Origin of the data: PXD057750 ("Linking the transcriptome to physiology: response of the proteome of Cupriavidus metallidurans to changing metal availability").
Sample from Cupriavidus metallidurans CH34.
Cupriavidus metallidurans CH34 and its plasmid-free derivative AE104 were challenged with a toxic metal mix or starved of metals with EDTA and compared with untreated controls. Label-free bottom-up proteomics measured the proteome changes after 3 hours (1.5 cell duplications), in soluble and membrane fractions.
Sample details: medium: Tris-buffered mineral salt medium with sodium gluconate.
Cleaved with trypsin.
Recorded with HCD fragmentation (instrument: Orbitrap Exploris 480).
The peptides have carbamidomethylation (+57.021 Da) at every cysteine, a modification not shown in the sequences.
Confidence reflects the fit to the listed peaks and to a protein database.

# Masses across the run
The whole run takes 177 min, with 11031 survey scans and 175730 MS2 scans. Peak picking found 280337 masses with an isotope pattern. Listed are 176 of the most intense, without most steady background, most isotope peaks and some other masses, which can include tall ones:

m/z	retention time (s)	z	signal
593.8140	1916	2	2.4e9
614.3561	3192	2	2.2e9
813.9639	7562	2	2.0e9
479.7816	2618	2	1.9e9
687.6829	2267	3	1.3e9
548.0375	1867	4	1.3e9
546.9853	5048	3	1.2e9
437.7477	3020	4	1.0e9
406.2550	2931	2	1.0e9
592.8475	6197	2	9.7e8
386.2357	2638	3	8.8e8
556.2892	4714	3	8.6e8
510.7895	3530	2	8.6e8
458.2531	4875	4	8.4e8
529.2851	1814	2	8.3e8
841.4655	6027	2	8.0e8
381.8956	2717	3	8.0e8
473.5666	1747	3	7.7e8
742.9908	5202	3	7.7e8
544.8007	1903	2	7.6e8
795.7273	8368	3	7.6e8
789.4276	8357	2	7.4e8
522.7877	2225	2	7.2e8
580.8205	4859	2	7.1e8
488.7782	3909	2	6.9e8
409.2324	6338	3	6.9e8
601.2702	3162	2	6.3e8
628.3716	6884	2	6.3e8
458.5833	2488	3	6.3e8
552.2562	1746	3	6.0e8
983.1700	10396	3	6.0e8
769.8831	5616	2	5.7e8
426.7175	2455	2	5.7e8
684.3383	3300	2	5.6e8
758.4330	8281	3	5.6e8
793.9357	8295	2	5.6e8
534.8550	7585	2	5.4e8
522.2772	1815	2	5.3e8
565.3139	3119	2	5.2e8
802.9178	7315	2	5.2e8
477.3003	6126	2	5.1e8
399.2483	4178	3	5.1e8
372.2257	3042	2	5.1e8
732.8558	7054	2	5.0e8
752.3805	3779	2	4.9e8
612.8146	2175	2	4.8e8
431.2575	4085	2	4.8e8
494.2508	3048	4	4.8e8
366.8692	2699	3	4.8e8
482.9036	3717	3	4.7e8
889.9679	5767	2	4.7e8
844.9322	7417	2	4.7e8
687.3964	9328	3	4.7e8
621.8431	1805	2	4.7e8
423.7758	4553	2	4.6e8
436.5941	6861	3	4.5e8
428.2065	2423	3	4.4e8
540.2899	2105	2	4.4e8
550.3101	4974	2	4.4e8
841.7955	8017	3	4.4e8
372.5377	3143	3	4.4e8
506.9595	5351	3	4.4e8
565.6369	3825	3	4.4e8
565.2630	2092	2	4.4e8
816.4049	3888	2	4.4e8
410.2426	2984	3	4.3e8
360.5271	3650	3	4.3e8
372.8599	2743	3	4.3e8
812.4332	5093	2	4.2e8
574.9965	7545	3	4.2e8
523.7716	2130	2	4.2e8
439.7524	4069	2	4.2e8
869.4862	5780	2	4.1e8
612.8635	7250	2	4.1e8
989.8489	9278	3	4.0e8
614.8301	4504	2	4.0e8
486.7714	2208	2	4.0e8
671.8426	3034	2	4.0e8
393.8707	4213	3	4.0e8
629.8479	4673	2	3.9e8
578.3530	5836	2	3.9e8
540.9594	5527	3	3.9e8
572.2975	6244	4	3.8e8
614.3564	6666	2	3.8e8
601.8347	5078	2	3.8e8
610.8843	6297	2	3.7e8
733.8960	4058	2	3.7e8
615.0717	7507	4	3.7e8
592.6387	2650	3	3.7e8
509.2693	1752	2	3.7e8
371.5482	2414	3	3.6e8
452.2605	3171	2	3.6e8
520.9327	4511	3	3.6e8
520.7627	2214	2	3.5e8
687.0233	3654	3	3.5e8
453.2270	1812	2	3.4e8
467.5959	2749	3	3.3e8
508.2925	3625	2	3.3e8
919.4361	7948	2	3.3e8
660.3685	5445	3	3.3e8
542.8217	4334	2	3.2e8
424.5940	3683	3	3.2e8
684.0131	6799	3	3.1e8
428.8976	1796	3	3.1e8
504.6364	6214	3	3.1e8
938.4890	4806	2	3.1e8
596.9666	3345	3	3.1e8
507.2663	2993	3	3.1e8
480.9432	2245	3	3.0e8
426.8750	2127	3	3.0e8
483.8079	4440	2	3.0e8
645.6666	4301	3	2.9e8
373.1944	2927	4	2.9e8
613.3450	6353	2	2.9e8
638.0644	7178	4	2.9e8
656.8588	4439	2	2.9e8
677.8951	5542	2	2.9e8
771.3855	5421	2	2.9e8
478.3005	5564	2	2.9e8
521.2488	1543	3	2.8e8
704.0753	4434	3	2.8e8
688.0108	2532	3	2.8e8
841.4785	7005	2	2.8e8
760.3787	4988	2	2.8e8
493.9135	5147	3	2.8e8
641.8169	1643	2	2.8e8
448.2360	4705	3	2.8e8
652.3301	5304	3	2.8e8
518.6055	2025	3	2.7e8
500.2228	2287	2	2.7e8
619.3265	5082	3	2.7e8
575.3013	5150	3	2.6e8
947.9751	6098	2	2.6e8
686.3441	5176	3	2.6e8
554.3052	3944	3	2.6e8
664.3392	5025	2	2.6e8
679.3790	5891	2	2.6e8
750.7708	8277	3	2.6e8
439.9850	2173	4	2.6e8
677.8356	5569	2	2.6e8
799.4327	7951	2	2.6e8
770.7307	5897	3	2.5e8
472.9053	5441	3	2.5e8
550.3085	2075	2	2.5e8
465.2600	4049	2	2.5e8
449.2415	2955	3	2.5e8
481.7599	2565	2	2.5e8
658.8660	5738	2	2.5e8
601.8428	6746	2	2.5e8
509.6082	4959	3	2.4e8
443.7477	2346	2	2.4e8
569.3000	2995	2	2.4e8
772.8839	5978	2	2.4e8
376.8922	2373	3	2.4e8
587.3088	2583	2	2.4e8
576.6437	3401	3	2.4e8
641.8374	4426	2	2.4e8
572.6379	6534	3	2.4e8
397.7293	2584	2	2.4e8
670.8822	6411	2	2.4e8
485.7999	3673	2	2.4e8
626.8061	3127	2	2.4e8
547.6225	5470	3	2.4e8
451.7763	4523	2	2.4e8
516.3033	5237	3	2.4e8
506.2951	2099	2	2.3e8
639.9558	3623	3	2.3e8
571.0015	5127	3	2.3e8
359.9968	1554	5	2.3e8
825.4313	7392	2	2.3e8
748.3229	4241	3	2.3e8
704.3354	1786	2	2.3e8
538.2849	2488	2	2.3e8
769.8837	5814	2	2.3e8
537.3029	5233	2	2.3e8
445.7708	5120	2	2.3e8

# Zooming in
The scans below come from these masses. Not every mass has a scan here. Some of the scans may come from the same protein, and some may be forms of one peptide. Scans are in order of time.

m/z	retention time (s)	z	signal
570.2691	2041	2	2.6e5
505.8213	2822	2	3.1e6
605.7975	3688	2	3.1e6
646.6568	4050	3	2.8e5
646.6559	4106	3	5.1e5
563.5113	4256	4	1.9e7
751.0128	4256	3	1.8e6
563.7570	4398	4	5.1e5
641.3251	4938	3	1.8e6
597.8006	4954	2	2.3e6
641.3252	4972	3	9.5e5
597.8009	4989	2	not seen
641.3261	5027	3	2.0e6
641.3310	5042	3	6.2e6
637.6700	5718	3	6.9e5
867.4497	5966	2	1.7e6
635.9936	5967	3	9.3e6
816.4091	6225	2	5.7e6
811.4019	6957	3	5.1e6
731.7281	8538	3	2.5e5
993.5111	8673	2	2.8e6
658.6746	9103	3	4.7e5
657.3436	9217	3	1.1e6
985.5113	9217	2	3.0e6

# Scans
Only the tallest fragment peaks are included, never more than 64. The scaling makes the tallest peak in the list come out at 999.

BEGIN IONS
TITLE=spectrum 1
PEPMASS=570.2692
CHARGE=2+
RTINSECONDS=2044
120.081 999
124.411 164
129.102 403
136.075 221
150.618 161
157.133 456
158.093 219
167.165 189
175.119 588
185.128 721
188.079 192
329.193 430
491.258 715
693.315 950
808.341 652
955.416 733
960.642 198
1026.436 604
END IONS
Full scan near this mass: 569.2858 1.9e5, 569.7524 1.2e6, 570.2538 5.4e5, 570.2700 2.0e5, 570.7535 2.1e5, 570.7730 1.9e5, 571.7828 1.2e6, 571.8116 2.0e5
Annotated peaks: y1 +R (175.119), y5 (491.258), y7 +SD (693.315), y8 +D (808.341), y9 +F (955.416), y10 +A (1026.436), b2 +IA (185.128), y1-NH3 (158.093), y3-H2O (329.193), a2 (157.133), imm. F (120.081)
Interpretation: IAFDSDGSTAR
Confidence: high, 99%

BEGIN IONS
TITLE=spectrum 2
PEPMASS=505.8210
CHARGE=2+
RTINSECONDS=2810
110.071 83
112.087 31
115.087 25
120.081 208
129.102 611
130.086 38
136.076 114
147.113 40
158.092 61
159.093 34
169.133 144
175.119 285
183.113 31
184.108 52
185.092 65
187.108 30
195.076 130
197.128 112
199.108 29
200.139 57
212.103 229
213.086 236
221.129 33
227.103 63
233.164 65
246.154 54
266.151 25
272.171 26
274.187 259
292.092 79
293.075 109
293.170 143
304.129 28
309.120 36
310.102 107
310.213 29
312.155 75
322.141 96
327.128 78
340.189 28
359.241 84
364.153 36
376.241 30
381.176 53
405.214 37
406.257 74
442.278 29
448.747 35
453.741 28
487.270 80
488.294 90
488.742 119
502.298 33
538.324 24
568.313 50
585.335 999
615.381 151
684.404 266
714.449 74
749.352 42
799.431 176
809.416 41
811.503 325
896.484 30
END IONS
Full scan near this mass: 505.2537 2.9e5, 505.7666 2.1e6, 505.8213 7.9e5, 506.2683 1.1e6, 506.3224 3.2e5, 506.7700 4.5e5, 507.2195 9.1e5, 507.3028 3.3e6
Annotated peaks: y1 +R (175.119), y2 +V (274.187), y4 +LD (502.298), y5 +L (615.381), y6 +V (714.449), y7 +P (811.503), y7 2+ (406.257), b2 +AK (200.139), y1-NH3 (158.092), b2-NH3 (183.113), imm. R-NH3 (112.087)
Interpretation: AKPVLLDVR
Confidence: high, 99%
Likely also present: NPDVPELAR (2+), giving b2 (212.103), y2 (246.154), b3 (327.128), y3 (359.241), y5 (585.335), y6 (684.404), y7 (799.431), y8 (896.484)

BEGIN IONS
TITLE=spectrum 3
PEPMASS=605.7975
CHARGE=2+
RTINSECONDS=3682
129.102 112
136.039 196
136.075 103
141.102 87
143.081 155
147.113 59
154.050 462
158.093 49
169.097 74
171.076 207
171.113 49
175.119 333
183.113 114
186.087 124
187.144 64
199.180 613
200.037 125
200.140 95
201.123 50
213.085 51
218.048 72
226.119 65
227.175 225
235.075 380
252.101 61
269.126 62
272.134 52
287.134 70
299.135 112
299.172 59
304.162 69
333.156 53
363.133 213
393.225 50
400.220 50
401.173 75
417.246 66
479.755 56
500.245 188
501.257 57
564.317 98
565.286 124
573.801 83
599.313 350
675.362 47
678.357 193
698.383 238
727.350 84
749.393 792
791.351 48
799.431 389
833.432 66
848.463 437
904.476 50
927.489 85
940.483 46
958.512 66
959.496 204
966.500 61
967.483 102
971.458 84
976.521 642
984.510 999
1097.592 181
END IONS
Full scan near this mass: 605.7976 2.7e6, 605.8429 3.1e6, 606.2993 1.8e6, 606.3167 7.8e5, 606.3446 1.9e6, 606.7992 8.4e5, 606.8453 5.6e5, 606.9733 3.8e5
Annotated peaks: y1 +R (175.119), y2 +E (304.162), y3 +L (417.246), y4 +F (564.317), y5 +N (678.357), y6 +A (749.393), y7 +V (848.463), y8 +Q (976.521), b2 +SM(+15.99) (235.075), b3 +Q (363.133), y1-NH3 (158.093), y2-NH3 (287.134), y3-NH3 (400.220), y8-H2O (958.512), y8-NH3 (959.496), y8-H2O 2+ (479.755), b2-CH4SO (171.076), b3-CH4SO (299.135), precursor-CH4SO 2+ (573.801), internal-QVA (299.172), internal-ANF (333.156)
Interpretation: SM(+15.99)QVANFLER
Confidence: high, 99%

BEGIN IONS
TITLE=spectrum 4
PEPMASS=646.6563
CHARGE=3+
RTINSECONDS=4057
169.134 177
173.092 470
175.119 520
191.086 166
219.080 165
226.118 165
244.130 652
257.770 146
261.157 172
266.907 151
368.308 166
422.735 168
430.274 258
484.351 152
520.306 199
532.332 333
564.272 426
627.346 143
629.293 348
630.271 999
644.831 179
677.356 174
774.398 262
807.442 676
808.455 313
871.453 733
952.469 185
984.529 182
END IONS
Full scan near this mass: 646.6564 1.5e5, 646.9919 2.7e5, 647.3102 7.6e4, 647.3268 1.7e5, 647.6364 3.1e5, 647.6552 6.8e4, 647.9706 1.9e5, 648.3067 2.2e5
Annotated peaks: y1 +R (175.119), y7 (774.398), y8 +P (871.453), y9 +I (984.529), b2 +TA (173.092), b3 +A (244.130), b3-H2O (226.118)
Interpretation: TAAM(+15.99)PDITHIPM(+15.99)GQIPGR
Confidence: fairly high, 90%

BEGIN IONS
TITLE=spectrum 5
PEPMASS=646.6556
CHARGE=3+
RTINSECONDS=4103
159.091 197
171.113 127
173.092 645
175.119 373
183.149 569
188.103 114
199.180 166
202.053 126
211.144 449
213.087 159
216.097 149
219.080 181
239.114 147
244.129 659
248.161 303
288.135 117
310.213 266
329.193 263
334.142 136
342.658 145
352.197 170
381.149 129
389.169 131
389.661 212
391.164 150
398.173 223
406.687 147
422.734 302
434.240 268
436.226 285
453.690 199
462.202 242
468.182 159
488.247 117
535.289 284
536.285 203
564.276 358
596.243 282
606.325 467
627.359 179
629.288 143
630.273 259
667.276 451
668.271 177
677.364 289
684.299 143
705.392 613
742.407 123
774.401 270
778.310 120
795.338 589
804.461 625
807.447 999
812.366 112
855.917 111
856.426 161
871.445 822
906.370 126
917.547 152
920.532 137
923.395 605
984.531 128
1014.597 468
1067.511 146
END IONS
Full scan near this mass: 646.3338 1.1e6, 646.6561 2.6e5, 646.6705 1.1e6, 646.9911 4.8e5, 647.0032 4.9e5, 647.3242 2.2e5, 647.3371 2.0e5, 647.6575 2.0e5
The same precursor as scan 4. Recurring here: that scan's b2, b3, y1, y8 and y9.
Annotated peaks: y1 +R (175.119), y3 +PG (329.193), y6 +GQI (627.359), y8 +PM(+15.99) (871.445), y8 2+ (436.226), y9 +I (984.531), b2 +TA (173.092), b3 +A (244.129), b4 +M(+15.99) (391.164), b10 (1067.511), y8-CH4SO (807.447), y9-CH4SO (920.532), internal-ITH (352.197), internal-PDITH (564.276), internal-PDITHI (677.364)
Interpretation: TAAM(+15.99)PDITHIPM(+15.99)GQIPGR
Confidence: high, 99%
Likely also present: NTDHQAQQPLVVATWTK (3+), giving b2 (216.097), y2 (248.161), y3 (434.240), b4 (468.182), y4 (535.289), b5 (596.243), y5 (606.325), b6 (667.276), y6 (705.392), b7 (795.338), y7 (804.461), y8 (917.547), b8 (923.395), y9 (1014.597)

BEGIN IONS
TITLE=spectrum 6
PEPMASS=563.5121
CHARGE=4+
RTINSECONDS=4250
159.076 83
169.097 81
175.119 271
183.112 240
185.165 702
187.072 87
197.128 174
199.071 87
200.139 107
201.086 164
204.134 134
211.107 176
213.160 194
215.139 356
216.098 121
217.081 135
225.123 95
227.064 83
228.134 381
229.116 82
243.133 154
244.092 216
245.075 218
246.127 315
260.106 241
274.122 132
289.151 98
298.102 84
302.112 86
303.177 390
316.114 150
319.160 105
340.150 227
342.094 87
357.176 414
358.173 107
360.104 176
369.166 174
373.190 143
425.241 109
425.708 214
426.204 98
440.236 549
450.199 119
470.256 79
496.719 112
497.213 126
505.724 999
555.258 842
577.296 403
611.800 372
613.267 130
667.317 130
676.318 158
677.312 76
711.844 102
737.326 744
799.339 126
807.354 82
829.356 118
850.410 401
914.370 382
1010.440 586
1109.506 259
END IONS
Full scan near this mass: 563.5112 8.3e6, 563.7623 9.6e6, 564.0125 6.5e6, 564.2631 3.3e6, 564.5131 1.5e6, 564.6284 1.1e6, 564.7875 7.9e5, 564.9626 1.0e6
Annotated peaks: y1 +R (175.119), y3 +GA (303.177), y4 +H (440.236), y5 +H (577.296), y5 2+ (289.151), y6 +C (737.326), y6 2+ (369.166), y7 +I (850.410), y7 2+ (425.708), y8 +C (1010.440), y8 2+ (505.724), y9 +V (1109.506), y9 2+ (555.258), y10 2+ +I (611.800), y11 2+ +E (676.318), y12 2+ +A (711.844), b2 +LN (228.134), b3 +E (357.176), b4 +L (470.256), b7 +DED (829.356), y8-NH3 2+ (497.213), y11-H2O 2+ (667.317), b2-NH3 (211.107), b3-NH3 (340.150), a2 (200.139), internal-DA-CO (159.076), internal-IV-CO (185.165), internal-DA (187.072), internal-AE (201.086), internal-IV (213.160), internal-EL-CO (215.139), internal-NE-CO (216.098), internal-DE-CO (217.081), internal-EL-H2O (225.123), internal-DE-H2O (227.064), internal-LD (229.116), internal-EL (243.133), internal-NE (244.092), internal-DE (245.075), internal-CI-CO (246.127), internal-VC (260.106), internal-CI (274.122), internal-EDA-H2O (298.102), internal-EDA (316.114), internal-DED-H2O (342.094), internal-DED (360.104), internal-IVC (373.190)
Interpretation: LNELDEDAEIVCICHHGAR
Confidence: high, 99%

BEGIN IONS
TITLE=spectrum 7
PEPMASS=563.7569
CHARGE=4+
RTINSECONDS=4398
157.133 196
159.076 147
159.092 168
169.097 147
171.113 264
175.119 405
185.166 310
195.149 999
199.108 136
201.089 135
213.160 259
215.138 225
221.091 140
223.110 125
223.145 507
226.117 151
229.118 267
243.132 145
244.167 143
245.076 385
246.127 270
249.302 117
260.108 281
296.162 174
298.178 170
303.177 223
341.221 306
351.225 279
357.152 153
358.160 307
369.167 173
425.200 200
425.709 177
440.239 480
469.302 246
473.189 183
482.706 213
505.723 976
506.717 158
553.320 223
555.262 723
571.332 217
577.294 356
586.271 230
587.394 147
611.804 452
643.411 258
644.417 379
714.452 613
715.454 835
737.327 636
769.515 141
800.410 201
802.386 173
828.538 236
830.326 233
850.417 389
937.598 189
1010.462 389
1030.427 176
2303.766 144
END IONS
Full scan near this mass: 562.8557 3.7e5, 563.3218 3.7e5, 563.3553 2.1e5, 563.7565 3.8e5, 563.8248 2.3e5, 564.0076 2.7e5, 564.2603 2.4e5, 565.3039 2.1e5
Relative to scan 6, the neutral mass is about 0.98 Da heavier. The peaks in common include that scan's y5, y6, y6 2+, y7, y7 2+, y8 2+, y9 2+ and y10 2+. Shifted by that mass: scan 6's b2 to 229.118, b3 to 358.160.
Annotated peaks: y1 +R (175.119), y3 +GA (303.177), y4 +H (440.239), y5 +H (577.294), y6 +C (737.327), y6 2+ (369.167), y7 +I (850.417), y7 2+ (425.709), y8 2+ +C (505.723), y9 2+ +V (555.262), y10 2+ +I (611.804), b2 +LN(+0.98) (229.118), b3 +E (358.160), b5 +LD (586.271), b9 (1030.427), internal-N(+0.98)ELD (473.189)
Interpretation: LN(+0.98)ELDEDAEIVCICHHGAR
Confidence: high, 98%

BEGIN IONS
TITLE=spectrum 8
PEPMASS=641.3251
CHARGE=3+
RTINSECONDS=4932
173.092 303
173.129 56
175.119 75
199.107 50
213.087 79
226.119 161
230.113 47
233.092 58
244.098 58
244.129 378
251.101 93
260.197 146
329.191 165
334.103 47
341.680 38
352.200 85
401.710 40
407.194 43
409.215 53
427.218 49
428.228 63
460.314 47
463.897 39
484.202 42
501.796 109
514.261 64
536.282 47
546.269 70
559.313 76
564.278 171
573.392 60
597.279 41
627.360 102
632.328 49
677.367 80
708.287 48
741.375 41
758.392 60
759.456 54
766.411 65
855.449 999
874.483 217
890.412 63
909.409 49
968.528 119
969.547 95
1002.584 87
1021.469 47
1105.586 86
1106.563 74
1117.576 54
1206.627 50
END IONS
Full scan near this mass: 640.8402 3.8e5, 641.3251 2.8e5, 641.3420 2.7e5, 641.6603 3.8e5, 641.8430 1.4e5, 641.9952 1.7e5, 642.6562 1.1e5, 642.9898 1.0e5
Against scan 5, this peptide measures about 15.99 Da lighter. The peaks in common include scan 5's b2, b3, y1, y3 and y6. Shifted by that mass, divided by the ion's charge: scan 5's y8 to 855.449, y8 2+ to 428.228, y9 to 968.528.
Annotated peaks: y1 +R (175.119), y3 +PG (329.191), y6 +GQI (627.360), y7 +M (758.392), y8 +P (855.449), y8 2+ (428.228), y9 +I (968.528), y10 +H (1105.586), y11 +T (1206.627), y14 2+ +PDI (766.411), b2 +TA (173.092), b3 +A (244.129), y7-NH3 (741.375), b3-H2O (226.119), internal-PD (213.087), internal-ITH (352.200), internal-PDIT (427.218), internal-PDITH (564.278)
Interpretation: TAAM(+15.99)PDITHIPMGQIPGR
Confidence: high, 99%

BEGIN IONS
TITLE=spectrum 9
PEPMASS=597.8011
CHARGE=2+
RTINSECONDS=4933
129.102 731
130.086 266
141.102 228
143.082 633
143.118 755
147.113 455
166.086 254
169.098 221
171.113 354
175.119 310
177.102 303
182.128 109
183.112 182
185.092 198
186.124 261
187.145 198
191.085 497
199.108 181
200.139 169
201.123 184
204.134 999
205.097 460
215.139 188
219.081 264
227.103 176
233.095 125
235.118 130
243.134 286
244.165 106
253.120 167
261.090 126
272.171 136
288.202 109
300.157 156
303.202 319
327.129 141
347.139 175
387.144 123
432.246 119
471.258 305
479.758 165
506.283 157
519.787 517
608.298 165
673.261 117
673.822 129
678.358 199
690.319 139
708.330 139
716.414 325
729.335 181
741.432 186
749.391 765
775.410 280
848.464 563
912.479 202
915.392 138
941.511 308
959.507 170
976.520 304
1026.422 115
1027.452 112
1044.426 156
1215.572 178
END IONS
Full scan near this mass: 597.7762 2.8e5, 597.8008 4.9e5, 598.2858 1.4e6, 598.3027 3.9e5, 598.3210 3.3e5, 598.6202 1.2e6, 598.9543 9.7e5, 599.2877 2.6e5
Compared with scan 3, this peptide measures about 15.99 Da lighter. Shared peaks include that scan's y1, y5, y6, y7 and y8. Moved by the same mass: scan 3's b2 to 219.081, b3 to 347.139.
Annotated peaks: y1 +R (175.119), y5 (678.358), y6 +A (749.391), y7 +V (848.464), y8 +Q (976.520), b2 +SM (219.081), b3 +Q (347.139), y8-H2O 2+ (479.758), a2 (191.085)
Interpretation: SMQVANFLER
Confidence: high, 99%

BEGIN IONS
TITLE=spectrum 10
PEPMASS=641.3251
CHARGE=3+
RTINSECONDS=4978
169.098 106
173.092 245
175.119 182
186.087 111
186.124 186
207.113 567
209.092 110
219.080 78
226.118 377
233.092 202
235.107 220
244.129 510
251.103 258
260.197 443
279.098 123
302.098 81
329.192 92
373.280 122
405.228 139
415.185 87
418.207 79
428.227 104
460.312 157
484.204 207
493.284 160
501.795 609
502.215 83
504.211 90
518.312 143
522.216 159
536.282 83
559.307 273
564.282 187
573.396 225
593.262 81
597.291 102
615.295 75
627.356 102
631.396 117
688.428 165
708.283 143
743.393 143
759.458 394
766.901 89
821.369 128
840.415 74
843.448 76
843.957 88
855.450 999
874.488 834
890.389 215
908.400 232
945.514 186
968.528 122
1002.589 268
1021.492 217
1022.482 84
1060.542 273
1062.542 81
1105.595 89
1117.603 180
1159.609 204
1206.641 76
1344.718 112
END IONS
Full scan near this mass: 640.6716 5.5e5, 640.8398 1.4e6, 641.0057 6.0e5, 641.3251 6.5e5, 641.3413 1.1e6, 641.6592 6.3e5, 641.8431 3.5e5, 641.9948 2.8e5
The same precursor as scan 8. Recurring here: scan 8's y1, y3, y6, y8, y8 2+, y9, y10 and y11.
Annotated peaks: y1 +R (175.119), y3 +PG (329.192), y6 +GQI (627.356), y8 +PM (855.450), y8 2+ (428.227), y9 +I (968.528), y10 +H (1105.595), y11 +T (1206.641), b2 +TA (173.092), b3 +A (244.129), b3-H2O (226.118)
Interpretation: TAAM(+15.99)PDITHIPMGQIPGR
Confidence: high, 99%

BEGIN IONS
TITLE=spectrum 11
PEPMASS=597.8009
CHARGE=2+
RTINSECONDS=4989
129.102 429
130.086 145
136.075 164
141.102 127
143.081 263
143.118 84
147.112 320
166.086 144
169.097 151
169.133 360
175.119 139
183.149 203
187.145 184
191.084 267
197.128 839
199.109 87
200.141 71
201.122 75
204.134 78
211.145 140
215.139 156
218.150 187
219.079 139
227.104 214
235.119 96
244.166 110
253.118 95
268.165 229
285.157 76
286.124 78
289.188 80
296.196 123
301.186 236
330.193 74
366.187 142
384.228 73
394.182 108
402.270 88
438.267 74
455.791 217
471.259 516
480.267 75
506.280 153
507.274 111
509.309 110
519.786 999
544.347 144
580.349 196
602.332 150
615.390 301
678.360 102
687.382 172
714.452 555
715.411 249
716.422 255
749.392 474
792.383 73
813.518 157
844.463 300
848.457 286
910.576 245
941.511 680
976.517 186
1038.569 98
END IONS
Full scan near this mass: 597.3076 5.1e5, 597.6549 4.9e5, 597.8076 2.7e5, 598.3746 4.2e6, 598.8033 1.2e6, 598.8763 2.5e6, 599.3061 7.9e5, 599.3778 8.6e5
The same precursor as scan 9. Shared peaks include that scan's b2, y1, y5, y6, y7 and y8.
Annotated peaks: y1 +R (175.119), y5 (678.360), y6 +A (749.392), y7 +V (848.457), y8 +Q (976.517), b2 +SM (219.079), a2 (191.084)
Interpretation: SMQVANFLER
Confidence: fairly high, 90%

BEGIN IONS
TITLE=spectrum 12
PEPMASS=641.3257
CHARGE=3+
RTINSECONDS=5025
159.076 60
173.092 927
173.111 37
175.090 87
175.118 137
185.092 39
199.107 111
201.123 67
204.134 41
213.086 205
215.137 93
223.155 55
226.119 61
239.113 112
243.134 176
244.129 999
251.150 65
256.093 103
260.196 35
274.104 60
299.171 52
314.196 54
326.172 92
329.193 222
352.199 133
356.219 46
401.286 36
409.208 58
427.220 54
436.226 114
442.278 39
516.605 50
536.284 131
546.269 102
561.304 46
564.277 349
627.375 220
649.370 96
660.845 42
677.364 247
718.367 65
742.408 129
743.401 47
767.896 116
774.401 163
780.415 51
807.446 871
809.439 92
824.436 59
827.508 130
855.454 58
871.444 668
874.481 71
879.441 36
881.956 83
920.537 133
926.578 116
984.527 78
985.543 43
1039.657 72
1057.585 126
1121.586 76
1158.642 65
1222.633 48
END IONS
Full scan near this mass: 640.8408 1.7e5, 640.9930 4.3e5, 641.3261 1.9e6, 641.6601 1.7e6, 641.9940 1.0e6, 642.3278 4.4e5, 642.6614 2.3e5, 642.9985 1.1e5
The same precursor as scan 8, but 2 min later. A modification may sit on another residue here, which would move the fragments between the two sites. Shared peaks include scan 8's b2, b3, y1 and y3.
Annotated peaks: y1 +R (175.118), y3 +PG (329.193), y4 +I (442.278), y8 (871.444), y8 2+ (436.226), y9 +I (984.527), y10 +H (1121.586), y11 +T (1222.633), b2 +TA (173.092), b3 +A (244.129), y8-CH4SO (807.446), y10-CH4SO (1057.585), y11-CH4SO (1158.642), b3-H2O (226.119), internal-GQI (299.171), internal-PDI (326.172), internal-ITH (352.199), internal-PDIT (427.220), internal-PDITH (564.277), internal-PDITHI (677.364)
Interpretation: TAAMPDITHIPM(+15.99)GQIPGR
Confidence: high, 99%

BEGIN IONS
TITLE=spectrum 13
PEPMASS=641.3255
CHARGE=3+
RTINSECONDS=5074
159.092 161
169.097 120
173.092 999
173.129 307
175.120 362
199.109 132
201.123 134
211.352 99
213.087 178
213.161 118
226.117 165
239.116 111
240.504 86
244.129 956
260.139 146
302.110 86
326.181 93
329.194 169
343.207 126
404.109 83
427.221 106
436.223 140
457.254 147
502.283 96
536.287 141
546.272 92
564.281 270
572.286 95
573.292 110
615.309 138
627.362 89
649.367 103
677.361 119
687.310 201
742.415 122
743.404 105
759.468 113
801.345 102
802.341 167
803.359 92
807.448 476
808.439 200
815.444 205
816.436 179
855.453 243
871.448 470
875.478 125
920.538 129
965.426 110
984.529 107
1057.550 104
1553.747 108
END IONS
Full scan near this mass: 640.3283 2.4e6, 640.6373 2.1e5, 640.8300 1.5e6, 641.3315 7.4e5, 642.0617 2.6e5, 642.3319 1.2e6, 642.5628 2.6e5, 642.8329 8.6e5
The same precursor as scan 12. Recurring here: scan 12's b2, b3, y1, y3, y8, y8 2+ and y9.
Annotated peaks: y1 +R (175.120), y3 +PG (329.194), y6 +GQI (627.362), y8 +PM(+15.99) (871.448), y8 2+ (436.223), y9 +I (984.529), b2 +TA (173.092), b3 +A (244.129), y8-CH4SO (807.448), y9-CH4SO (920.538), b3-H2O (226.117), internal-PDIT (427.221), internal-PDITH (564.281), internal-PDITHI (677.361)
Interpretation: TAAMPDITHIPM(+15.99)GQIPGR
Confidence: fairly high, 90%

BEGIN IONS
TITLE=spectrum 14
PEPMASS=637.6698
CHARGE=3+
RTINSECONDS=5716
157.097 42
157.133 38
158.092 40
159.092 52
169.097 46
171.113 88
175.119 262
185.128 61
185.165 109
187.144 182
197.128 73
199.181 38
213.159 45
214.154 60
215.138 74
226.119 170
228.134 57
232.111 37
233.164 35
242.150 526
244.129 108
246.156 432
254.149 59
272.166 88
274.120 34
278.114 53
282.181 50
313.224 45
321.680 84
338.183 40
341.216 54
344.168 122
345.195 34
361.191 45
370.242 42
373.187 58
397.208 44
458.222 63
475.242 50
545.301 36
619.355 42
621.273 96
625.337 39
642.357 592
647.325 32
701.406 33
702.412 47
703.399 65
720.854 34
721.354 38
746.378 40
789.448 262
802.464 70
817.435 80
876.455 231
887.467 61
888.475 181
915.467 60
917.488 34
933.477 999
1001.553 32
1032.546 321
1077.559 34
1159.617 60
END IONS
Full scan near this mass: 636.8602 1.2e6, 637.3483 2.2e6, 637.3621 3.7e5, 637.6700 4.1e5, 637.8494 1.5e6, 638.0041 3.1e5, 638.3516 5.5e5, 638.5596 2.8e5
Annotated peaks: y1 +R (175.119), y9 (1077.559), y11 2+ +DT (647.325), y12 2+ +F (720.854), b3 +GSV (244.129), y1-NH3 (158.092), b3-H2O (226.119), y12 2+ iso1 (721.354)
Interpretation: GSVLIFDTCQPHAVIPR via the M+1 peak
Confidence: low, 55%

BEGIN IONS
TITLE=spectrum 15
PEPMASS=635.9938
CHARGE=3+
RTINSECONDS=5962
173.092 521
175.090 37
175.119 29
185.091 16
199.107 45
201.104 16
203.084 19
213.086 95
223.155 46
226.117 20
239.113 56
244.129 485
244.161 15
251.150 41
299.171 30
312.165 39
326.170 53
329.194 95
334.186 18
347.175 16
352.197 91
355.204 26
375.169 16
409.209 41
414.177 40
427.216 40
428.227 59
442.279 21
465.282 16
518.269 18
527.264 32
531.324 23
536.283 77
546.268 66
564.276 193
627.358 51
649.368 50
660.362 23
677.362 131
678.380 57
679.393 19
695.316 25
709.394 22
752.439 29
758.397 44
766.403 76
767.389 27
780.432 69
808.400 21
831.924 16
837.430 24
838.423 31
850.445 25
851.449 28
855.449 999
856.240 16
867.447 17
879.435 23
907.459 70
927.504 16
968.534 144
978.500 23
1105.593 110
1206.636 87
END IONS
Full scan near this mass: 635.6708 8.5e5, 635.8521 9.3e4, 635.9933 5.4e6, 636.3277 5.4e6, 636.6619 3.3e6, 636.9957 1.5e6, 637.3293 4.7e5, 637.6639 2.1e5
Against scan 8, this peptide measures about 15.99 Da lighter. The peaks in common include that scan's y6, y7, y8, y8 2+, y9, y10, y11 and y14 2+.
Annotated peaks: y1 +R (175.119), y3 +PG (329.194), y4 +I (442.279), y6 +GQ (627.358), y7 +M (758.397), y8 +P (855.449), y8 2+ (428.227), y9 +I (968.534), y10 +H (1105.593), y11 +T (1206.636), y12 2+ +I (660.362), y14 2+ +PD (766.403), y15 2+ +M (831.924), y16 2+ +A (867.447), b2 +TA (173.092), b3 +A (244.129), b4 +M (375.169), y3-NH3 (312.165), y8-NH3 (838.423), b3-H2O (226.117), a4 (347.175), internal-AM-CO (175.090), internal-PD-CO (185.091), internal-AM (203.084), internal-PD (213.086), internal-HI-CO (223.155), internal-TH (239.113), internal-HI (251.150), internal-GQI (299.171), internal-PDI (326.170), internal-ITH-H2O (334.186), internal-ITH (352.197), internal-PMGQ (414.177), internal-PDIT (427.216), internal-ITHI (465.282), internal-PMGQI (527.264), internal-PDITH (564.276), internal-PDITHI (677.362)
Interpretation: TAAMPDITHIPMGQIPGR
Confidence: high, 99%
Likely also present: VRPGVEAAFAGGDFTAALR (3+), giving y5 (531.324), b7 (709.394), b8 (780.432), y8 (850.445), y9 (907.459), b9 (927.504), y10 (978.500)

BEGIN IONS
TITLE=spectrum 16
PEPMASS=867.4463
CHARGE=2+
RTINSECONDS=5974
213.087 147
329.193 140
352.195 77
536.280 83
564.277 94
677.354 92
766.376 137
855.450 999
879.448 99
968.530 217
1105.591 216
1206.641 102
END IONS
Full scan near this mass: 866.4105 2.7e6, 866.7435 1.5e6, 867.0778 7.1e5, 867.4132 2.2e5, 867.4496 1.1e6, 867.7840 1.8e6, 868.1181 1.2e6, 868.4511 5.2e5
Compared with scan 15, the neutral mass is about 172.08 Da lighter. The two peak together, so the shorter may have broken off the longer in the ion source. Shared peaks include that scan's y3, y8, y9, y10 and y11.
Annotated peaks: y3 +PGR (329.193), y8 (855.450), y9 +I (968.530), y10 +H (1105.591), y11 +T (1206.641), internal-PD (213.087), internal-ITH (352.195), internal-PDITH (564.277)
Interpretation: AMPDITHIPMGQIPGR
Confidence: fairly high, 90%

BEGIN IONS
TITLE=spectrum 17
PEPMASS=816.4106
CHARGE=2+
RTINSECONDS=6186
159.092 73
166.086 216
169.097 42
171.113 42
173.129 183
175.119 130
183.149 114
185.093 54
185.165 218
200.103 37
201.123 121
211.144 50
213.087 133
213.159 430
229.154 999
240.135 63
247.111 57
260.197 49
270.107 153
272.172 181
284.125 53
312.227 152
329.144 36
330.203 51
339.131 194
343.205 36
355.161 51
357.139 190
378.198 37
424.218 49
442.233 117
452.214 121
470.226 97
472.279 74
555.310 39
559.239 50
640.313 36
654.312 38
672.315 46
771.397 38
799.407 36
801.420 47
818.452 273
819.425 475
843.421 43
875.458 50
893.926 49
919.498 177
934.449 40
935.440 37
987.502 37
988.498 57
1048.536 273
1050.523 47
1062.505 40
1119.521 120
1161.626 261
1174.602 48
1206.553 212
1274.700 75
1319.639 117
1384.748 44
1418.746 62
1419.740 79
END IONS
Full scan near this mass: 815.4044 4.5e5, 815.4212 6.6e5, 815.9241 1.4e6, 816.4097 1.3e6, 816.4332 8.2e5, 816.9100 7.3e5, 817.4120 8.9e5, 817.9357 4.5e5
Annotated peaks: -
Interpretation: no peptide assigned

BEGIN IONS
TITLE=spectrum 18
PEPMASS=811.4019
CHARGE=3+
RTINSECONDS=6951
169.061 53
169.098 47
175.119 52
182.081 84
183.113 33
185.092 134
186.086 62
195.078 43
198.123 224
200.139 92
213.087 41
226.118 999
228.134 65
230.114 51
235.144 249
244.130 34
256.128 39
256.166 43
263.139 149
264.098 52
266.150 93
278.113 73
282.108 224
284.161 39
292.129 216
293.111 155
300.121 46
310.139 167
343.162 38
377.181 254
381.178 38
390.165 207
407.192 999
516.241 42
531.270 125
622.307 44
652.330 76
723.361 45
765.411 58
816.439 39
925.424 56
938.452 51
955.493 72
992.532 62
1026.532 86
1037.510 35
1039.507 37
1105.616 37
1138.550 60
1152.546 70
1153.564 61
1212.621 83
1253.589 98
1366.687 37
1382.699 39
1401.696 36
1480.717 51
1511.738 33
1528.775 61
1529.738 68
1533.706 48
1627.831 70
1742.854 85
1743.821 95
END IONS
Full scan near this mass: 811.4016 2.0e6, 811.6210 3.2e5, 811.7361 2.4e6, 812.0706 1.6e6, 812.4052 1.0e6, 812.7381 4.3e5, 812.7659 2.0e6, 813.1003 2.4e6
Annotated peaks: y1 +Y (182.081), y2 +Q (310.139), y3 +P (407.192), b2 +VY (263.139), b3 +N (377.181), b9 (955.493), b10 +A (1026.532), b11 +W (1212.621), b14 +STQ (1528.775), b15 +V (1627.831), b16 +D (1742.854), y2-H2O (292.129), y2-NH3 (293.111), y3-NH3 (390.165), b13-H2O (1382.699), b14-NH3 (1511.738), a2 (235.144), internal-PS (185.092), internal-PQ-CO (198.123), internal-NL-CO (200.139), internal-DP (213.087), internal-PQ (226.118), internal-NL (228.134), internal-TQ (230.114), internal-PSV-H2O (266.150), internal-YN (278.113), internal-DPS-H2O (282.108), internal-PSV (284.161), internal-DPS (300.121), internal-QVD (343.162)
Interpretation: VYNLTGGIHAWSTQVDPSVPQY
Confidence: high, 99%

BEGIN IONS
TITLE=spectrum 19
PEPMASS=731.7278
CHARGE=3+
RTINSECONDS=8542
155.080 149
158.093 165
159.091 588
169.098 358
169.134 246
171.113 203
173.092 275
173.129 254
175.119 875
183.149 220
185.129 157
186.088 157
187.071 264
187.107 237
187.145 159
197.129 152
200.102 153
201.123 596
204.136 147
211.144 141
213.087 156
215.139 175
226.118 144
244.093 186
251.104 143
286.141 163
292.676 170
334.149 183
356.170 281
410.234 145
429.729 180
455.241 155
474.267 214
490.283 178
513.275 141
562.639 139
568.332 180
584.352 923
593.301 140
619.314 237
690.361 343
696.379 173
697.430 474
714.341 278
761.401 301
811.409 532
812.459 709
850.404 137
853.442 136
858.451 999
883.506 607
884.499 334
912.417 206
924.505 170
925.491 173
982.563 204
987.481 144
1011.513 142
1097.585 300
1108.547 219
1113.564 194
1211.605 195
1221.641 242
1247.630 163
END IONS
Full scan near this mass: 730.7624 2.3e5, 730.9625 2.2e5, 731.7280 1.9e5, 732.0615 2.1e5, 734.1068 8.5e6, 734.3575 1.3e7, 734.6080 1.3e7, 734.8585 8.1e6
Annotated peaks: y1 +R (175.119), y5 (584.352), y5 2+ (292.676), y6 +L (697.430), y7 +D (812.459), y8 +A (883.506), y9 +V (982.563), y10 +D (1097.585), b3 +FAH (356.170), b4 +V (455.241), b5 +L (568.332), b6 +Q (696.379), b7 +D (811.409), b8 +L (924.505), b9 2+ +T (513.275), b11 +AD (1211.605), y1-NH3 (158.093), internal-ADV (286.141)
Interpretation: FAHVLQDLTADVADLPQALR
Confidence: high, 99%

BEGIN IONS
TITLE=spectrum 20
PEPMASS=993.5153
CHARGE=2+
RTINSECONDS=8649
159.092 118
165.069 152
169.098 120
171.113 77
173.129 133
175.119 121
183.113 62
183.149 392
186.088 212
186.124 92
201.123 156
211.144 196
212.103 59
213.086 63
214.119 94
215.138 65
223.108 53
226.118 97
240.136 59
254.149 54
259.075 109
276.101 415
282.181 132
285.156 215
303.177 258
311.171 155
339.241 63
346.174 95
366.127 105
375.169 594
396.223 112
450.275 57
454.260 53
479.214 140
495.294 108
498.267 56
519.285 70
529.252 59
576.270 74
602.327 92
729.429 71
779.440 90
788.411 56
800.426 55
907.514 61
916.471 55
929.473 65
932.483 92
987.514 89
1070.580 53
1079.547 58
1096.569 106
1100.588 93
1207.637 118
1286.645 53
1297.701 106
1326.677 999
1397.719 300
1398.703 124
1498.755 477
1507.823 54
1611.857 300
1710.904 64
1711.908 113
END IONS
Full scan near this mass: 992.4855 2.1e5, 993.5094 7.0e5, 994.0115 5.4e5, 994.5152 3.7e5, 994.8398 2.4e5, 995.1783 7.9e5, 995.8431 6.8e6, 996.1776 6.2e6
Annotated peaks: y1 +R (175.119), y3 +AG (303.177), y6 +LAD (602.327), y7 +W (788.411), y8 +Q (916.471), y9 +A (987.514), y10 +L (1100.588), y12 +PE (1326.677), y13 +A (1397.719), y14 +T (1498.755), y15 +I (1611.857), y16 +V (1710.904), b2 +M(+15.99)Q (276.101), b3 +V (375.169), b2-CH4SO (212.103), b2-NH3 (259.075), b3-CH4SO (311.171), internal-AP (169.098), internal-IT (215.138), imm. W (159.092), y16 iso1 (1711.908)
Interpretation: M(+15.99)QVITAPELAQWLADAGR
Confidence: fairly high, 90%

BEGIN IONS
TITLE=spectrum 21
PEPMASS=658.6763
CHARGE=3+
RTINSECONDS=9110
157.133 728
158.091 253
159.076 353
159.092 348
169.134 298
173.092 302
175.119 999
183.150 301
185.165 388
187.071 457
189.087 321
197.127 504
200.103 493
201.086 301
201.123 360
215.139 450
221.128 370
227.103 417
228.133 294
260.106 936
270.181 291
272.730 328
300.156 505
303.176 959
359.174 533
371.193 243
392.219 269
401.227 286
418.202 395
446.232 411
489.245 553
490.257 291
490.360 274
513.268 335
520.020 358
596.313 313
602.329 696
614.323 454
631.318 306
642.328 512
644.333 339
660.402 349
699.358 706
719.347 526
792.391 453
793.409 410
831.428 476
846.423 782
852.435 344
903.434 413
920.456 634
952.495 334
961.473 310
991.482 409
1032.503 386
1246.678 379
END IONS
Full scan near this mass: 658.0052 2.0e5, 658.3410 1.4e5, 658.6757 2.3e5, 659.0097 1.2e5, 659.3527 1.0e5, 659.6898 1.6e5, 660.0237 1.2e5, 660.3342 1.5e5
Relative to scan 20, this peptide measures about 12.01 Da lighter. Shared peaks include that scan's y1, y3 and y6.
Annotated peaks: y1 +R (175.119), y3 +AG (303.176), y4 +D (418.202), y5 +A (489.245), y6 +L (602.329), y7 +W(+3.99) (792.391), y8 +Q (920.456), y9 +A (991.482), b2 +MQ (260.106), b3 +V (359.174), b6 +ITA (644.333), y1-NH3 (158.091), y8-NH3 (903.434), b8-H2O (852.435), internal-LAD (300.156), internal-LADA (371.193), imm. W (159.092)
Interpretation: MQVITAPELAQW(+3.99)LADAGR
Confidence: fairly high, 90%

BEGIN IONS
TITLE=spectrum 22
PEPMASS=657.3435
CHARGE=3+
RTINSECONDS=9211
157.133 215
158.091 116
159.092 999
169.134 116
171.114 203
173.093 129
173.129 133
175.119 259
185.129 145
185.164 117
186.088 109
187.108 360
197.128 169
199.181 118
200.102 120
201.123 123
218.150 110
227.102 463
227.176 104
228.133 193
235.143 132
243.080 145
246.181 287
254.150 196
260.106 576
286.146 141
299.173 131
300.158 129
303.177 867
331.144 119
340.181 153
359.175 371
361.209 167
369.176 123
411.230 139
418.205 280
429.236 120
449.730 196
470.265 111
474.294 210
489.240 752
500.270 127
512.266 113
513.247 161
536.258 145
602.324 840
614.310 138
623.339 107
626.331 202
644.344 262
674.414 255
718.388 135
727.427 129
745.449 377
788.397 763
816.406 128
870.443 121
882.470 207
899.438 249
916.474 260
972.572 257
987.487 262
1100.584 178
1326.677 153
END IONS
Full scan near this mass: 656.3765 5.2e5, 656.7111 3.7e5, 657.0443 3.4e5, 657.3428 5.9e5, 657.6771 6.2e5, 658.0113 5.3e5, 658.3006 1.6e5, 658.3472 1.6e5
Against scan 21, the neutral mass is about 4.00 Da lighter. Recurring here: that scan's b2, b3, b6, y1, y3, y4, y5 and y6. Moved by the same mass: that scan's y7 to 788.397, y8 to 916.474, y9 to 987.487.
Annotated peaks: y1 +R (175.119), y3 +AG (303.177), y4 +D (418.205), y5 +A (489.240), y6 +L (602.324), y7 +W (788.397), y8 +Q (916.474), y9 +A (987.487), y10 +L (1100.584), y12 +PE (1326.677), b2 +MQ (260.106), b3 +V (359.175), b6 +ITA (644.344), b8 +PE (870.443), y1-NH3 (158.091), y3-NH3 (286.146), y8-NH3 (899.438), y8-H2O 2+ (449.730), b2-NH3 (243.080), b6-H2O (626.331), internal-LA-CO (157.133), internal-TA (173.093), internal-LA (185.129), internal-AQ (200.102), internal-PE (227.102), internal-QV (228.133), internal-LAD (300.158), imm. W (159.092)
Interpretation: MQVITAPELAQWLADAGR
Confidence: high, 99%

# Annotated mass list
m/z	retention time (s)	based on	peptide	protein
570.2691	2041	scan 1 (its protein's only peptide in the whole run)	IAFDSDGSTAR	2OG-Fe(II) oxygenase (Q1LCY1) (rests on one peptide)
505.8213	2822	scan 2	AKPVLLDVR	pspE2
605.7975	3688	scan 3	SM(+15.99)QVANFLER	pspE2
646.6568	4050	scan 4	TAAM(+15.99)PDITHIPM(+15.99)GQIPGR	pspE2
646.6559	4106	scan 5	TAAM(+15.99)PDITHIPM(+15.99)GQIPGR	pspE2
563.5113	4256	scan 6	LNELDEDAEIVCICHHGAR	pspE2
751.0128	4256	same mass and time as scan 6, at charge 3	LNELDEDAEIVCICHHGAR	pspE2
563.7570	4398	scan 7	LN(+0.98)ELDEDAEIVCICHHGAR	pspE2
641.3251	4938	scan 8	TAAM(+15.99)PDITHIPMGQIPGR	pspE2
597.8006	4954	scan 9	SMQVANFLER	pspE2
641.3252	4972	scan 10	TAAM(+15.99)PDITHIPMGQIPGR	pspE2
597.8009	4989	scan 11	SMQVANFLER	pspE2
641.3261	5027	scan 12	TAAMPDITHIPM(+15.99)GQIPGR	pspE2
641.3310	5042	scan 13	TAAMPDITHIPM(+15.99)GQIPGR	pspE2
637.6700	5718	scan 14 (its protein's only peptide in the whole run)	GSVLIFDTCQPHAVIPR via the M+1 peak (uncertain)	2OG-Fe(II) oxygenase (Q1LCY1), if the peptide is right (rests on one peptide)
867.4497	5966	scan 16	AMPDITHIPMGQIPGR	pspE2
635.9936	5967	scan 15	TAAMPDITHIPMGQIPGR	pspE2
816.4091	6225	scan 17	unlabelled	-
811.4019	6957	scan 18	VYNLTGGIHAWSTQVDPSVPQY	pspE2
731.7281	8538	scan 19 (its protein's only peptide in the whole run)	FAHVLQDLTADVADLPQALR	propanoyl-CoA C-acyltransferase (Q1LKB7) (rests on one peptide)
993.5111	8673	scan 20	M(+15.99)QVITAPELAQWLADAGR	pspE2
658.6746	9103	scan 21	MQVITAPELAQW(+3.99)LADAGR	pspE2
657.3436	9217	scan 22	MQVITAPELAQWLADAGR	pspE2
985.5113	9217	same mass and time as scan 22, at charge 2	MQVITAPELAQWLADAGR	pspE2

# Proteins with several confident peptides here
- Scans 2, 3, 4, 5, 6, 7, 8, 9, 10, 11, 12, 13, 15, 16, 18, 20, 21 and 22: 7 peptides of Rhodanese-related sulfurtransferase (pspE2, Q1LJU3). These scans cover residues 1-27, 34-80 and 86-107 of its 107 residues.